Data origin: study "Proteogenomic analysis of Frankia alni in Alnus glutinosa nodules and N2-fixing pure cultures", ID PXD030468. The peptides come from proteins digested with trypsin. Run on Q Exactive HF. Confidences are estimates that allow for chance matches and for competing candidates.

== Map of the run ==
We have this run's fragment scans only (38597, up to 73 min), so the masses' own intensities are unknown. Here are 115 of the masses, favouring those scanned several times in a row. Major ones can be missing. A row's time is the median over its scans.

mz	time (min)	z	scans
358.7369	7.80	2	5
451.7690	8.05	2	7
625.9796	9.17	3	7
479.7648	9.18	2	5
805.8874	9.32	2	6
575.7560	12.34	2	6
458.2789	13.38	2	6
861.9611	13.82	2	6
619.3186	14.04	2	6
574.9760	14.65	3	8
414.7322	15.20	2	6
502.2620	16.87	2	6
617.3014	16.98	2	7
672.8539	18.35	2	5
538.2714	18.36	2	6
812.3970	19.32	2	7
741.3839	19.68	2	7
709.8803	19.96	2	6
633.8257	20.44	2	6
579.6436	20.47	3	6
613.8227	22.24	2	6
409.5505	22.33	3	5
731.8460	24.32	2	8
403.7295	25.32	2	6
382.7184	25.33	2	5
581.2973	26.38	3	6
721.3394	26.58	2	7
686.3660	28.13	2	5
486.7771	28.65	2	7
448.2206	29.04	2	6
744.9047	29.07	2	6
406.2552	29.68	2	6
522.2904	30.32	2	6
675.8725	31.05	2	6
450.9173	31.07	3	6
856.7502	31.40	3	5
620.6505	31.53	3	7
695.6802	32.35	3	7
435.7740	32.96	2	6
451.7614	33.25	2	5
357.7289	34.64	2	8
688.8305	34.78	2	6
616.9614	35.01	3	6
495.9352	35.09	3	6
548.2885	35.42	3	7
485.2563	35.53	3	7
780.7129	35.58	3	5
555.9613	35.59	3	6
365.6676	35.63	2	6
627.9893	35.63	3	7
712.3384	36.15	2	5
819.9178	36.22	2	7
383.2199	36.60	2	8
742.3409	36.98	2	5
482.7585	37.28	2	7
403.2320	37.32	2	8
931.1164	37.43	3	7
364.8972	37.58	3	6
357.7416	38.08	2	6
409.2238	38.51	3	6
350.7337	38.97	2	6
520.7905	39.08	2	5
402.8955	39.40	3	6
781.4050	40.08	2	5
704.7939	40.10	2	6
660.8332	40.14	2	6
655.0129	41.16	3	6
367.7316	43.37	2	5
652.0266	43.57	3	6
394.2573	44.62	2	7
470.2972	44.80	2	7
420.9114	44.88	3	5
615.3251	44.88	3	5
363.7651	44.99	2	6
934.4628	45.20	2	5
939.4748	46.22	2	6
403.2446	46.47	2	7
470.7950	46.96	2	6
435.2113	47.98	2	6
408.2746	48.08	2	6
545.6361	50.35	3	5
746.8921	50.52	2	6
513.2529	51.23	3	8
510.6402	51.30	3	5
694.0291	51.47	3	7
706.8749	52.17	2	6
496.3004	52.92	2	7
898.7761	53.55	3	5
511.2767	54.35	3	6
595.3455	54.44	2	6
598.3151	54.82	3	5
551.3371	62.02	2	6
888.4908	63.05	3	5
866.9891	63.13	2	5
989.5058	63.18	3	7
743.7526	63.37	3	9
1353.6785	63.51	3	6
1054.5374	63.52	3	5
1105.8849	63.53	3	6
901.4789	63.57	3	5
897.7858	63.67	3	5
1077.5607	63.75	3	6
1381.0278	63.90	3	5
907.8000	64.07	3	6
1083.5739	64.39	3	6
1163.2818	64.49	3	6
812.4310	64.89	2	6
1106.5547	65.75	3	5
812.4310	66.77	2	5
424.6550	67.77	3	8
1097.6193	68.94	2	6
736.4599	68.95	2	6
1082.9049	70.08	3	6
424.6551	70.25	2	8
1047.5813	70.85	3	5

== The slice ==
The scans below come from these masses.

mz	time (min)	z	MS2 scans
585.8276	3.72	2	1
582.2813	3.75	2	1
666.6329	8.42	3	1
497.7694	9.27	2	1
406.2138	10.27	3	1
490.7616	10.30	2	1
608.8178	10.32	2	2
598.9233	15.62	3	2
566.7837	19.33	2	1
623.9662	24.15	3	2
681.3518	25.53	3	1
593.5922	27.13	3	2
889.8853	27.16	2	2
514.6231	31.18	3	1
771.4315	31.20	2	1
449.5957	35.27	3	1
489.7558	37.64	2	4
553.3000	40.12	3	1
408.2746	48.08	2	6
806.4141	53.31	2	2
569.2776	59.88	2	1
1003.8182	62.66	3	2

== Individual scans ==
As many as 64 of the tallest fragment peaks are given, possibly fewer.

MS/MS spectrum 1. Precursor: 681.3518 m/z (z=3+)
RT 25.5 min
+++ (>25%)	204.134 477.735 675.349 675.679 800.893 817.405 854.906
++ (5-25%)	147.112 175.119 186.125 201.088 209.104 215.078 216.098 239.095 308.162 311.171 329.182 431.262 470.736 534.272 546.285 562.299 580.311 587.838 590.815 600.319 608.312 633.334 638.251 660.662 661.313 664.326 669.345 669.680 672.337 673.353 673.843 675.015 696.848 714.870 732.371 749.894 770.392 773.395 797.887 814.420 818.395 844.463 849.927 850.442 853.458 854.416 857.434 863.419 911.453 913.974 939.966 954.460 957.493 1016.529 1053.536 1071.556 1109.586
Top candidate: QSLLHAHTTLHGVDDNVGK, probability 99%
Ion assignments:
| m/z | ion |
|---|---|
| 675.679 | prec-NH3^3 |
| 675.349 | prec-H2O^3 |
| 204.134 | y2 |
| 800.893 | y15^2 |
| 147.112 | y1 |
| 732.371 | y14^2 |
| 329.182 | b3 |
| 186.125 | y2-H2O |
| 633.334 | b6-NH3 |
| 311.171 | b3-H2O |
| 1053.536 | y10 |
| 562.299 | b5-NH3 |
| 957.493 | y18^2 |
| 209.104 | internal HA |
| 696.848 | y13^2 |
| 913.974 | y17^2 |
| 216.098 | b2 |
| 939.966 | b18-NH3^2 |
| 857.434 | y16^2 |
| 911.453 | b17-NH3^2 |
| 770.392 | b7-NH3 |

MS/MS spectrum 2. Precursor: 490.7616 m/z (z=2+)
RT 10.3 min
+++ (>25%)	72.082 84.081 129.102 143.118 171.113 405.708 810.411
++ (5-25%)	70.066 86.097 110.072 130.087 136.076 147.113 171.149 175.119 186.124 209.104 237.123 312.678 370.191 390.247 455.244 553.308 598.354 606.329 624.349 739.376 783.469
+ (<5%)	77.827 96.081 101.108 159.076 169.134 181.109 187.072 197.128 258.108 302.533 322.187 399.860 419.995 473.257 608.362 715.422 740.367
Top candidate: AVADAYSKR, probability 98%
Ion assignments:
| m/z | ion |
|---|---|
| 143.118 | a2 |
| 810.411 | y7 |
| 171.113 | b2 |
| 84.081 | K-NH3 immonium |
| 72.082 | V immonium |
| 405.708 | y7^2 |
| 624.349 | y5 |
| 175.119 | y1 |
| 739.376 | y6 |
| 553.308 | y4 |
| 136.076 | Y immonium |
| 455.244 | y8^2 |
| 370.191 | y6^2 |
| 312.678 | y5^2 |
| 390.247 | y3 |
| 187.072 | internal AD |
| 258.108 | internal ADA |
| 101.108 | K immonium |
| 159.076 | internal AD-CO |

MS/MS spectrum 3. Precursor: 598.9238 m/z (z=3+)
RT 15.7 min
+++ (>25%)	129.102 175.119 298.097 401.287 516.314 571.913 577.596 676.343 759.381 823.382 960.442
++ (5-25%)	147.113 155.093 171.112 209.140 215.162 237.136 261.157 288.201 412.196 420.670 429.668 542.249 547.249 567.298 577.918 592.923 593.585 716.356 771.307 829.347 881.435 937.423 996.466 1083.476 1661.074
Top candidate: HC(+57.02)KSEESNM(+15.99)C(+57.02)DLLR, probability 99%
Ion assignments:
| m/z | ion |
|---|---|
| 676.343 | y5 |
| 175.119 | y1 |
| 516.314 | y4 |
| 401.287 | y3 |
| 759.381 | y6-CH4SO |
| 298.097 | b2 |
| 823.382 | y6 |
| 420.670 | b7-H2O^2 |
| 771.307 | b6 |
| 412.196 | y6^2 |
| 937.423 | y7 |
| 288.201 | y2 |
| 592.923 | prec-H2O^3 |
| 829.347 | y13^2 |
| 429.668 | b7^2 |

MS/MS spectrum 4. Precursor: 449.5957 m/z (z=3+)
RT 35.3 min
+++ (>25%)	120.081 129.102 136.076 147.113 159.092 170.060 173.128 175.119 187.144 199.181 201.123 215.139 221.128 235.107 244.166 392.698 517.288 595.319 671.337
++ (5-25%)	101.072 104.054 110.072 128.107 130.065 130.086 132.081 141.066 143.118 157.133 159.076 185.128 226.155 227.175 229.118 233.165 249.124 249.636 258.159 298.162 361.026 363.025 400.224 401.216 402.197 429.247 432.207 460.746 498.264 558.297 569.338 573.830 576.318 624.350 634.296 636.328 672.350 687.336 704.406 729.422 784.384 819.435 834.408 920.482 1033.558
Top candidate: VTILTDKFGQPK, probability 99%
Ion assignments:
| m/z | ion |
|---|---|
| 129.102 | y1-H2O |
| 120.081 | F immonium |
| 201.123 | b2 |
| 173.128 | a2 |
| 244.166 | y2 |
| 517.288 | y9^2 |
| 147.113 | y1 |
| 920.482 | y8 |
| 460.746 | y8^2 |
| 576.318 | y5 |
| 226.155 | y2-H2O |
| 130.086 | y1-NH3 |
| 624.350 | y11^2 |
| 101.072 | Q immonium |
| 819.435 | y7 |
| 573.830 | y10^2 |
| 704.406 | y6 |
| 401.216 | y7-H2O^2 |
| 429.247 | y4 |

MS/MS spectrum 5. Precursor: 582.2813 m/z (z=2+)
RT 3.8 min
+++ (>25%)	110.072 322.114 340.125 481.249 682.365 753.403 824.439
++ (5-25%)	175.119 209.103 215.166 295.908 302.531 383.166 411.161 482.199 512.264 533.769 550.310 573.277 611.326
Top candidate: SDHAAAVHAER, probability 99%
Ion assignments:
| m/z | ion |
|---|---|
| 753.403 | y7 |
| 824.439 | y8 |
| 340.125 | b3 |
| 481.249 | y9^2 |
| 110.072 | H immonium |
| 682.365 | y6 |
| 322.114 | b3-H2O |
| 512.264 | y4 |
| 175.119 | y1 |
| 573.277 | prec-H2O^2 |
| 411.161 | b4 |
| 482.199 | b5 |
| 209.103 | internal HA |
| 611.326 | y5 |
| 383.166 | a4 |

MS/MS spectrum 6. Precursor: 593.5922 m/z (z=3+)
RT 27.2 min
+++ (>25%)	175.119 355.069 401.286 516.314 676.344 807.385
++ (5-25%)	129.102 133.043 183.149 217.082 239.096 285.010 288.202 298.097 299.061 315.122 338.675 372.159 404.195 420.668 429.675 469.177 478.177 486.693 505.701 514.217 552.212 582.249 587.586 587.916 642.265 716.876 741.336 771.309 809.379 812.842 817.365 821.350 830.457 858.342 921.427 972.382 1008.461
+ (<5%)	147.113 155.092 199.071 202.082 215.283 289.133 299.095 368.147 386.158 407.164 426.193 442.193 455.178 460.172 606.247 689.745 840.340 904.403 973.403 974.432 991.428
Relative to scan 3, the neutral mass is about 15.99 Da lighter. The peaks in common include scan 3's b2, b6, b7^2, y1, y2, y3, y4 and y5. Moved by the same mass, divided by the ion's charge: scan 3's y6 to 807.385, y6^2 to 404.195, y7 to 921.427, y13^2 to 821.350.
Top candidate: HC(+57.02)KSEESNMC(+57.02)DLLR, probability 99%
Ion assignments:
| m/z | ion |
|---|---|
| 676.344 | y5 |
| 807.385 | y6 |
| 516.314 | y4 |
| 401.286 | y3 |
| 175.119 | y1 |
| 587.916 | prec-NH3^3 |
| 921.427 | y7 |
| 298.097 | b2 |
| 1008.461 | y8 |
| 420.668 | b7-H2O^2 |
| 478.177 | b8-NH3^2 |
| 288.202 | y2 |
| 486.693 | b8^2 |
| 429.675 | b7^2 |
| 771.309 | b6 |
| 812.842 | y13-NH3^2 |
| 821.350 | y13^2 |
| 404.195 | y6^2 |
| 972.382 | b8 |
| 587.586 | prec-H2O^3 |
| 217.082 | internal SE |
| 642.265 | b5 |
| 133.043 | C(cam) immonium |
| 741.336 | y12^2 |
| 858.342 | b7 |
| 338.675 | y5^2 |
| 552.212 | b9^2 |
| 386.158 | b6^2 |
| 904.403 | y7-NH3 |
| 199.071 | internal SE-H2O |
| 426.193 | b3 |
| 289.133 | internal C(+57.02)K |
| 202.082 | internal SN |
| 689.745 | b11^2 |
| 991.428 | y8-NH3 |

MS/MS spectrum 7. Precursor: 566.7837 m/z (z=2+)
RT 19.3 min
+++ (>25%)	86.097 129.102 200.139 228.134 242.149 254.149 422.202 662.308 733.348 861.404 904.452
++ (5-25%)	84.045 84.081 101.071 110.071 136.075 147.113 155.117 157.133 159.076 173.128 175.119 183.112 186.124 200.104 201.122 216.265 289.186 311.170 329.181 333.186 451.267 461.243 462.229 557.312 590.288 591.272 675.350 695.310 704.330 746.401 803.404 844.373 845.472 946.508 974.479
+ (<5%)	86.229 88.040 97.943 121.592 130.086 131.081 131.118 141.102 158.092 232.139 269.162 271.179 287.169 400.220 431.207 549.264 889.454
Top candidate: ASLQAAEETGR, probability 99%
Ion assignments:
| m/z | ion |
|---|---|
| 733.348 | y7 |
| 86.097 | L/I immonium |
| 662.308 | y6 |
| 242.149 | internal LQ |
| 861.404 | y8 |
| 254.149 | b3-H2O |
| 422.202 | y8-H2O^2 |
| 591.272 | y5 |
| 175.119 | y1 |
| 844.373 | y8-NH3 |
| 173.128 | internal SL-CO |
| 333.186 | y3 |
| 201.122 | internal SL |
| 462.229 | y4 |
| 183.112 | internal SL-H2O |
| 101.071 | Q immonium |
| 159.076 | b2 |
| 200.104 | internal QA |
| 974.479 | y9 |
| 84.045 | E-H2O immonium |
| 400.220 | b4 |
| 158.092 | y1-NH3 |
| 131.081 | a2 |
| 232.139 | y2 |
| 431.207 | y8^2 |
Probably co-isolated: NITVNEAQSR (2+), giving b2 228.134, b3 329.181, y4 461.243, y5 590.288, y6 704.330, y7 803.404, y8 904.452

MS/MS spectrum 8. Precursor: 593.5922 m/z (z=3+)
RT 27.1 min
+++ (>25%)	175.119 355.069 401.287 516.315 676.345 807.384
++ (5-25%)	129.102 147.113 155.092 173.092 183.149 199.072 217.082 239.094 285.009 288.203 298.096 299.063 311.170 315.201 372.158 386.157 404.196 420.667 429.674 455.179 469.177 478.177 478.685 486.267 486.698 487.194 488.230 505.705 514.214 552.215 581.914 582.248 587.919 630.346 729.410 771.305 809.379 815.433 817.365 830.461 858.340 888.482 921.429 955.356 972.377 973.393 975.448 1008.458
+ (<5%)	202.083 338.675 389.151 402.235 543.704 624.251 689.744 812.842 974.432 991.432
Same precursor as scan 6 and at about the same time. The peaks in common include scan 6's y3, y4, y5, y5^2, y6, y6^2, y7 and y8.
Top candidate: HC(+57.02)KSEESNMC(+57.02)DLLR, probability 99%
Ion assignments:
| m/z | ion |
|---|---|
| 676.345 | y5 |
| 807.384 | y6 |
| 516.315 | y4 |
| 401.287 | y3 |
| 175.119 | y1 |
| 298.096 | b2 |
| 921.429 | y7 |
| 587.919 | prec-NH3^3 |
| 1008.458 | y8 |
| 429.674 | b7^2 |
| 420.667 | b7-H2O^2 |
| 288.203 | y2 |
| 478.177 | b8-NH3^2 |
| 486.698 | b8^2 |
| 972.377 | b8 |
| 199.072 | internal SE-H2O |
| 552.215 | b9^2 |
| 955.356 | b8-NH3 |
| 217.082 | internal SE |
| 771.305 | b6 |
| 858.340 | b7 |
| 386.157 | b6^2 |
| 404.196 | y6^2 |
| 338.675 | y5^2 |
| 624.251 | b5-H2O |
| 389.151 | internal C(+57.02)DL |
| 689.744 | b11^2 |
| 991.432 | y8-NH3 |
| 543.704 | b9-NH3^2 |
| 202.083 | internal SN |
| 812.842 | y13-NH3^2 |
Probably co-isolated: EAGVTVVESPAK (2+), giving y1 147.113, y3 315.201, y4 402.235, y6 630.346, y7 729.410, y8 830.461

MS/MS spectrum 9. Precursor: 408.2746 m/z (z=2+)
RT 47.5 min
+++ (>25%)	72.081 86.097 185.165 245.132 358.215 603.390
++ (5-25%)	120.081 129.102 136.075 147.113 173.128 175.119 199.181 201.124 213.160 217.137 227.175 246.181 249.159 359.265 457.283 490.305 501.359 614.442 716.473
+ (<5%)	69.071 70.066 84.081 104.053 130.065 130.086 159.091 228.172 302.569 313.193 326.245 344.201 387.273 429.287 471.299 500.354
Top candidate: VIIMLVK, probability 95%
Ion assignments:
| m/z | ion |
|---|---|
| 185.165 | a2 |
| 86.097 | L/I immonium |
| 72.081 | V immonium |
| 603.390 | y5 |
| 358.215 | internal IIM |
| 245.132 | internal IM |
| 213.160 | b2 |
| 246.181 | y2 |
| 147.113 | y1 |
| 490.305 | y4 |
| 359.265 | y3 |
| 129.102 | y1-H2O |
| 217.137 | internal IM-CO |
| 199.181 | internal II-CO |
| 227.175 | internal II |
| 457.283 | b4 |
| 716.473 | y6 |
| 429.287 | a4 |
| 130.086 | y1-NH3 |
| 84.081 | K-NH3 immonium |
| 344.201 | internal MLV |
| 228.172 | y2-H2O |
| 471.299 | internal IIML |
| 326.245 | b3 |
| 104.053 | M immonium |

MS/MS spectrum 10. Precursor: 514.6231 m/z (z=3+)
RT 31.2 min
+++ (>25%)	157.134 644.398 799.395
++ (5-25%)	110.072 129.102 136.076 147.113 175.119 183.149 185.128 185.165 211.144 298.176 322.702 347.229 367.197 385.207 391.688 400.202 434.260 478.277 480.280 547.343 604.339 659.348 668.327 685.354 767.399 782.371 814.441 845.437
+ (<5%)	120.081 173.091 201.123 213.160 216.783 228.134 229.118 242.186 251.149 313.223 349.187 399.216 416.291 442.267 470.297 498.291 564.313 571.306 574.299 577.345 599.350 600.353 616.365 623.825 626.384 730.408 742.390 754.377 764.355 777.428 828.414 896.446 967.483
Top candidate: not identified

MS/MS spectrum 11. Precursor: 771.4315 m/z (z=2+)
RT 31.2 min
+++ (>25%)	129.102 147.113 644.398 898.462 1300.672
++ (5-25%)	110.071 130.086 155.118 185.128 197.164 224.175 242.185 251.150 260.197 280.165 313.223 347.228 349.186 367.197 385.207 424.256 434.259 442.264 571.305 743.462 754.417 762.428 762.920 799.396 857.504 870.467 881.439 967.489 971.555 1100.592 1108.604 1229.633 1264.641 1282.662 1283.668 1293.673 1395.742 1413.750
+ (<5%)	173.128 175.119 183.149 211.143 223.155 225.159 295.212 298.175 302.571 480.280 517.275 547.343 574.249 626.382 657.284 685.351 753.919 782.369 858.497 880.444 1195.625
Top candidate: unknown

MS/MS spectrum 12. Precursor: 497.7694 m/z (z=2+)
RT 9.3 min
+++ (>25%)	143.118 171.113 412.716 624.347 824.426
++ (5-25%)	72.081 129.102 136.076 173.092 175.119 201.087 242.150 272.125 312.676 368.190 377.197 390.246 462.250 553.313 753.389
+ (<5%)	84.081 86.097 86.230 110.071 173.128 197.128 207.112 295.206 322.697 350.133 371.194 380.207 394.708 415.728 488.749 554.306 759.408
Top candidate: no reliable match

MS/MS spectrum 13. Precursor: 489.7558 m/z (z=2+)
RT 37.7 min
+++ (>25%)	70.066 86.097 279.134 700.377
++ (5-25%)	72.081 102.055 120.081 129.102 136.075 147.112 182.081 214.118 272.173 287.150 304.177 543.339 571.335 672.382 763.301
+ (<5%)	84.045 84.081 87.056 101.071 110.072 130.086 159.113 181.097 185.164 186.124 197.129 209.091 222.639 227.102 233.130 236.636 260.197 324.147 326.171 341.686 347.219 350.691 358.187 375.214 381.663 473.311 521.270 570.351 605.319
Top candidate: FRAPVEPY, probability 99%
Ion assignments:
| m/z | ion |
|---|---|
| 279.134 | y2 |
| 700.377 | b6 |
| 70.066 | P immonium |
| 672.382 | a6 |
| 72.081 | V immonium |
| 571.335 | b5 |
| 543.339 | a5 |
| 182.081 | y1 |
| 102.055 | E immonium |
| 136.075 | Y immonium |
| 120.081 | F immonium |
| 304.177 | b2 |
| 287.150 | b2-NH3 |
| 209.091 | internal EP-H2O |
| 375.214 | b3 |
| 84.045 | E-H2O immonium |
| 326.171 | internal PVE |
| 236.636 | b4^2 |
| 347.219 | a3 |
| 197.129 | internal PV |
| 358.187 | b3-NH3 |
| 227.102 | internal EP |
| 350.691 | b6^2 |
| 341.686 | b6-H2O^2 |

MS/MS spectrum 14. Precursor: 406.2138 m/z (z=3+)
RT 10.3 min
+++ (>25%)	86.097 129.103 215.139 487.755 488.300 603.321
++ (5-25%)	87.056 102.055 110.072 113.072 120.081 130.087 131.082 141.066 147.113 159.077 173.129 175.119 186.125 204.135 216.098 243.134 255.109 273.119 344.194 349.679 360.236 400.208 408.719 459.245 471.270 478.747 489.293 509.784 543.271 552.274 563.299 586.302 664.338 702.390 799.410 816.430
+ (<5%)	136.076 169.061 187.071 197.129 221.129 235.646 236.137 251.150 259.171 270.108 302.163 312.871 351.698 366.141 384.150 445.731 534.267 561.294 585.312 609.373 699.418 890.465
Top candidate: LEGTNVDQGKR, probability 99%
Ion assignments:
| m/z | ion |
|---|---|
| 86.097 | L/I immonium |
| 215.139 | a2 |
| 603.321 | y5 |
| 488.300 | y4 |
| 487.755 | y9^2 |
| 175.119 | y1 |
| 816.430 | y7 |
| 702.390 | y6 |
| 243.134 | b2 |
| 408.719 | y7^2 |
| 543.271 | y10-H2O^2 |
| 131.082 | internal GT-CO |
| 102.055 | E immonium |
| 360.236 | y3 |
| 87.056 | N immonium |
| 478.747 | y9-H2O^2 |
| 186.125 | internal GK |
| 159.077 | internal GT |
| 141.066 | internal GT-H2O |
| 273.119 | internal GTN |
| 216.098 | internal TN |
| 552.274 | y10^2 |
| 459.245 | y8^2 |
| 586.302 | y5-NH3 |
| 799.410 | y7-NH3 |
| 255.109 | internal GTN-H2O |
| 471.270 | y4-NH3 |
| 400.208 | prec-H2O^3 |
| 187.071 | internal EG |
| 302.163 | y5^2 |
| 169.061 | internal EG-H2O |
| 351.698 | y6^2 |
| 236.137 | y4-NH3^2 |
| 585.312 | y5-H2O |

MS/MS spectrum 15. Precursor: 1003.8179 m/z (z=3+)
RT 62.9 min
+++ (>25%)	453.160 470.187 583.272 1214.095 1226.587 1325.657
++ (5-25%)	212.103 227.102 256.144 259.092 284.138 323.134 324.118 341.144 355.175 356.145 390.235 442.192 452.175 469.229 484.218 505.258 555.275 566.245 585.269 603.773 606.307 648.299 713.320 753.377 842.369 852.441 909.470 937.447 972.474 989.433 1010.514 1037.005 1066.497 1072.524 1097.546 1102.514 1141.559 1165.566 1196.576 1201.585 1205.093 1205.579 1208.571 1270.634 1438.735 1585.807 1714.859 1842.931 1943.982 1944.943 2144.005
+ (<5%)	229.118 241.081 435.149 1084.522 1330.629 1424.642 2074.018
Top candidate: unidentified

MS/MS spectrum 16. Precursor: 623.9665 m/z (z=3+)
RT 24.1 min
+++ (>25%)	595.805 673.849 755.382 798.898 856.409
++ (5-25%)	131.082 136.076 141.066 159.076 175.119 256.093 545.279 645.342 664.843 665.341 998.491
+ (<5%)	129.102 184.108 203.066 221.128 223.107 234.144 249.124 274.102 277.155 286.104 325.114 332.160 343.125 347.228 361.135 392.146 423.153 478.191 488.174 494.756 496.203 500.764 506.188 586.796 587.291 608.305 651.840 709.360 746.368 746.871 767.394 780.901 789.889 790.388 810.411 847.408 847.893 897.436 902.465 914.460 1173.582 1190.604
Top candidate: GTDSYGVTTGFGATSHRR, probability 99%
Ion assignments:
| m/z | ion |
|---|---|
| 673.849 | y13^2 |
| 755.382 | y14^2 |
| 595.805 | y11^2 |
| 856.409 | y16^2 |
| 798.898 | y15^2 |
| 645.342 | y12^2 |
| 141.066 | b2-H2O |
| 256.093 | b3-H2O |
| 159.076 | b2 |
| 136.076 | Y immonium |
| 131.082 | a2 |
| 175.119 | y1 |
| 665.341 | y13-NH3^2 |
| 545.279 | y10^2 |
| 664.843 | y13-H2O^2 |
| 343.125 | b4-H2O |
| 847.408 | y16-H2O^2 |
| 361.135 | b4 |
| 203.066 | internal DS |
| 790.388 | y15-NH3^2 |
| 494.756 | y9^2 |
| 746.871 | y14-NH3^2 |
| 274.102 | b3 |
| 847.893 | y16-NH3^2 |
| 587.291 | y11-NH3^2 |
| 586.796 | y11-H2O^2 |
| 506.188 | b5-H2O |
| 789.889 | y15-H2O^2 |
| 746.368 | y14-H2O^2 |
| 767.394 | y7-NH3 |
| 1173.582 | y11-NH3 |
| 423.153 | internal DSYG |
| 1190.604 | y11 |
| 914.460 | y8-NH3 |

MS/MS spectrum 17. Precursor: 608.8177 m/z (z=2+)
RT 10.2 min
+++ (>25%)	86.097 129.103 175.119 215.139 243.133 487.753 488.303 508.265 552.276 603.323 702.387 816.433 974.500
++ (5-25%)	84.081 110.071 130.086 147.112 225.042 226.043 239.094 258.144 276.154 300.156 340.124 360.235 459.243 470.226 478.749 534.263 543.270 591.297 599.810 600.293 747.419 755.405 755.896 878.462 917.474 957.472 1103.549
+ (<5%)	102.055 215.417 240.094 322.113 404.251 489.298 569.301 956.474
Same neutral mass as scan 14, in a different charge state and at about the same time. The peaks in common include scan 14's y1, y3, y5, y6, y7, y8^2, y9^2 and y10^2.
Top candidate: LEGTNVDQGKR, probability 99%
Ion assignments:
| m/z | ion |
|---|---|
| 974.500 | y9 |
| 215.139 | a2 |
| 86.097 | L/I immonium |
| 487.753 | y9^2 |
| 603.323 | y5 |
| 243.133 | b2 |
| 816.433 | y7 |
| 702.387 | y6 |
| 175.119 | y1 |
| 552.276 | y10^2 |
| 543.270 | y10-H2O^2 |
| 1103.549 | y10 |
| 917.474 | y8 |
| 84.081 | K-NH3 immonium |
| 478.749 | y9-H2O^2 |
| 360.235 | y3 |
| 957.472 | y9-NH3 |
| 599.810 | prec-H2O^2 |
| 300.156 | b3 |
| 459.243 | y8^2 |
| 102.055 | E immonium |

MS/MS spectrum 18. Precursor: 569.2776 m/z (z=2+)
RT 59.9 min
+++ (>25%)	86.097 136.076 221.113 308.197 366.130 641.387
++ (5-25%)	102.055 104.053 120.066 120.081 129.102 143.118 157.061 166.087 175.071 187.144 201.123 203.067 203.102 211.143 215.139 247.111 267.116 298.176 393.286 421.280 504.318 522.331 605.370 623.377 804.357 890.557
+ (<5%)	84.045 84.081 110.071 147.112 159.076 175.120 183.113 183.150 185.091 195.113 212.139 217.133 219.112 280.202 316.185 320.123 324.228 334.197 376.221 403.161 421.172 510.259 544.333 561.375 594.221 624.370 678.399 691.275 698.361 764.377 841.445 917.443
Top candidate: SDYMPPILTT, probability 99%
Ion assignments:
| m/z | ion |
|---|---|
| 136.076 | Y immonium |
| 86.097 | L/I immonium |
| 366.130 | b3 |
| 641.387 | y6 |
| 308.197 | internal PPI |
| 221.113 | y2 |
| 421.280 | internal PPIL |
| 120.066 | y1 |
| 203.102 | y2-H2O |
| 203.067 | b2 |
| 623.377 | y6-H2O |
| 215.139 | internal LT |
| 804.357 | b7 |
| 522.331 | internal PPILT |
| 187.144 | internal LT-CO |
| 175.071 | a2 |
| 211.143 | internal PI |
| 104.053 | M immonium |
| 102.055 | y1-H2O |
| 324.228 | internal PIL |
| 183.150 | internal PI-CO |
| 316.185 | y3-H2O |
| 195.113 | internal PP |
| 917.443 | b8 |
| 594.221 | b5 |
| 544.333 | y5 |
| 691.275 | b6 |
| 334.197 | y3 |

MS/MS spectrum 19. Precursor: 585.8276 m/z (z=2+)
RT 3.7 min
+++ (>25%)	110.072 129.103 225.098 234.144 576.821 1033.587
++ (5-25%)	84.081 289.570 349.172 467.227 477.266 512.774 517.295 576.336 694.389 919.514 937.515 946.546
Top candidate: HSDIKIKDSK, probability 99%
Ion assignments:
| m/z | ion |
|---|---|
| 576.821 | prec-H2O^2 |
| 110.072 | H immonium |
| 234.144 | y2 |
| 129.103 | y1-H2O |
| 225.098 | b2 |
| 1033.587 | y9 |
| 512.774 | b9^2 |
| 937.515 | b8 |
| 946.546 | y8 |
| 477.266 | y4 |
| 517.295 | y9^2 |
| 84.081 | K-NH3 immonium |
| 349.172 | y3 |
| 694.389 | b6 |

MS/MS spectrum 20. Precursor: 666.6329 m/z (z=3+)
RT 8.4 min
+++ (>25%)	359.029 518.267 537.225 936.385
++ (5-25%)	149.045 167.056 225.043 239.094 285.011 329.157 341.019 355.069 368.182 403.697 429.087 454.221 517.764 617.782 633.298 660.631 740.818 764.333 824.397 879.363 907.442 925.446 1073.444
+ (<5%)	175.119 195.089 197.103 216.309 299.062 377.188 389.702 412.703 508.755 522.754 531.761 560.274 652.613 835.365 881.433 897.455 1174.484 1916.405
Top candidate: GRDHTVSATHGDMDQNTR, probability 99%
Ion assignments:
| m/z | ion |
|---|---|
| 936.385 | y8 |
| 537.225 | y9^2 |
| 518.267 | y4 |
| 925.446 | b9 |
| 907.442 | b9-H2O |
| 660.631 | prec-H2O^3 |
| 1073.444 | y9 |
| 764.333 | y6 |
| 740.818 | b14^2 |
| 879.363 | y7 |
| 824.397 | b8 |
| 368.182 | b7-H2O^2 |
| 454.221 | b9-H2O^2 |
| 633.298 | y5 |
| 403.697 | b8-H2O^2 |
| 617.782 | b12^2 |
| 329.157 | b3 |
| 412.703 | b8^2 |
| 175.119 | y1 |
| 897.455 | a9 |
| 531.761 | b10^2 |
| 522.754 | b10-H2O^2 |
| 835.365 | y15^2 |
| 197.103 | b2-NH3 |
| 195.089 | internal HG |
| 560.274 | b11^2 |
| 1174.484 | y10 |
| 377.188 | b7^2 |

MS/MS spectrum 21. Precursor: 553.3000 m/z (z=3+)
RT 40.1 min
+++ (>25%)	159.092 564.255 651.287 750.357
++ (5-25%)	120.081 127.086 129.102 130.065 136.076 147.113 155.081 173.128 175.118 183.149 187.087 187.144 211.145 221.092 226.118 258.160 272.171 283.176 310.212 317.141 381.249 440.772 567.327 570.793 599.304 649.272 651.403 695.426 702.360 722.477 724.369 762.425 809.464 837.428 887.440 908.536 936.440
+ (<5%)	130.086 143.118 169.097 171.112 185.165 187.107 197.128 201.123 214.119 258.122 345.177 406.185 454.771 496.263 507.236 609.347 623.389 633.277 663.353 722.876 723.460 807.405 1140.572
Top candidate: INKPVVAWVSGTC(+57.02)AR, probability 40% or VQKPVVAWVSGTC(+57.02)AR, probability 40% or VNK(+14.02)PVVAWVSGTC(+57.02)AR, probability 10%
Different peptides fit this precursor.
Ion assignments (first sequence):
| m/z | ion |
|---|---|
| 651.287 | y6 |
| 159.092 | W immonium |
| 750.357 | y7 |
| 564.255 | y5 |
| 908.536 | b8 |
| 175.118 | y1 |
| 567.327 | b11-H2O^2 |
| 936.440 | y8 |
| 317.141 | y6-H2O^2 |
| 258.122 | internal AW |
| 143.118 | internal VA-CO |
| 507.236 | y4 |
| 187.107 | internal VS |
| 406.185 | y3 |
| 633.277 | y6-H2O |
| 169.097 | internal VS-H2O |
| 171.112 | internal VA |
| 454.771 | b8^2 |
| 345.177 | internal VSGT |
| 197.128 | internal PV |

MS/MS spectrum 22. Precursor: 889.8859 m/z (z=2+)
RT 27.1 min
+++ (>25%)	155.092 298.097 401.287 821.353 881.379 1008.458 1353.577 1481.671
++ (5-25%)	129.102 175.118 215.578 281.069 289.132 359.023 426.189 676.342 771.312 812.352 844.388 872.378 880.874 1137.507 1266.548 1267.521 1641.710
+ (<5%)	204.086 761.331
The same neutral mass as scan 6, at another charge and at about the same time. Recurring here: scan 6's b2, b3, b6, y1, y3, y5, y8 and y13^2.
Top candidate: HC(+57.02)KSEESNMC(+57.02)DLLR, probability 99%
Ion assignments:
| m/z | ion |
|---|---|
| 298.097 | b2 |
| 1481.671 | y12 |
| 821.353 | y13^2 |
| 1353.577 | y11 |
| 881.379 | prec-NH3^2 |
| 401.287 | y3 |
| 1008.458 | y8 |
| 1137.507 | y9 |
| 175.118 | y1 |
| 1266.548 | y10 |
| 289.132 | internal C(+57.02)K |
| 880.874 | prec-H2O^2 |
| 426.189 | b3 |
| 812.352 | y13-H2O^2 |
| 1641.710 | y13 |
| 771.312 | b6 |
| 676.342 | y5 |

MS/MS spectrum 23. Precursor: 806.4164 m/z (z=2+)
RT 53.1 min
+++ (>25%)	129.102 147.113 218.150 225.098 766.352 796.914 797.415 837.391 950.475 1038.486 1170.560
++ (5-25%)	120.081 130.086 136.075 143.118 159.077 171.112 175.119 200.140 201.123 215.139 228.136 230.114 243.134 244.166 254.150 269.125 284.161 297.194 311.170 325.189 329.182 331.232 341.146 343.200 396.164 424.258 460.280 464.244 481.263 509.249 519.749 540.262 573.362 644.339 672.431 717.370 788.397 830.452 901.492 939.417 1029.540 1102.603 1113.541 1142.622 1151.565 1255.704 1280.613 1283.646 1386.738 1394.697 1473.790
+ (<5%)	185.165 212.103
Top candidate: VAGTIGYLAPEYAMR, probability 99%
Ion assignments:
| m/z | ion |
|---|---|
| 1170.560 | y10 |
| 766.352 | y6 |
| 837.391 | y7 |
| 950.475 | y8 |
| 797.415 | prec-H2O^2 |
| 1113.541 | y9 |
| 311.170 | b4-H2O |
| 1283.646 | y11 |
| 171.112 | b2 |
| 329.182 | b4 |
| 175.119 | y1 |
| 136.075 | Y immonium |
| 230.114 | internal AGT |
| 143.118 | a2 |
| 540.262 | y4 |
| 228.136 | b3 |
| 343.200 | internal AGTI |
| 424.258 | b5-H2O |
| 644.339 | b7-H2O |
| 200.140 | a3 |
| 159.077 | internal GT |
| 215.139 | internal TI |
| 212.103 | internal AGT-H2O |

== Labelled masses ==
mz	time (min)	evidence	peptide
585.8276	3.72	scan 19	HSDIKIKDSK
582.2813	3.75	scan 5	SDHAAAVHAER
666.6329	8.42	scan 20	GRDHTVSATHGDMDQNTR
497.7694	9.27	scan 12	unknown
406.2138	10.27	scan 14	LEGTNVDQGKR
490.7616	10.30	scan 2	AVADAYSKR
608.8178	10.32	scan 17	LEGTNVDQGKR
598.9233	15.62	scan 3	HC(+57.02)KSEESNM(+15.99)C(+57.02)DLLR
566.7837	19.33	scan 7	ASLQAAEETGR
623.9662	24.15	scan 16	GTDSYGVTTGFGATSHRR
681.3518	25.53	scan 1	QSLLHAHTTLHGVDDNVGK
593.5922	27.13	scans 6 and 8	HC(+57.02)KSEESNMC(+57.02)DLLR
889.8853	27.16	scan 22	HC(+57.02)KSEESNMC(+57.02)DLLR
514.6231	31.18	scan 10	unknown
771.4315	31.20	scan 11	unknown
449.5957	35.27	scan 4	VTILTDKFGQPK
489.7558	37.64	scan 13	FRAPVEPY
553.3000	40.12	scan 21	INKPVVAWVSGTC(+57.02)AR (only a guess)
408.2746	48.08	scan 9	VIIMLVK
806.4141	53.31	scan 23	VAGTIGYLAPEYAMR
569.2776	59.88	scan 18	SDYMPPILTT
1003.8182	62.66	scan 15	unknown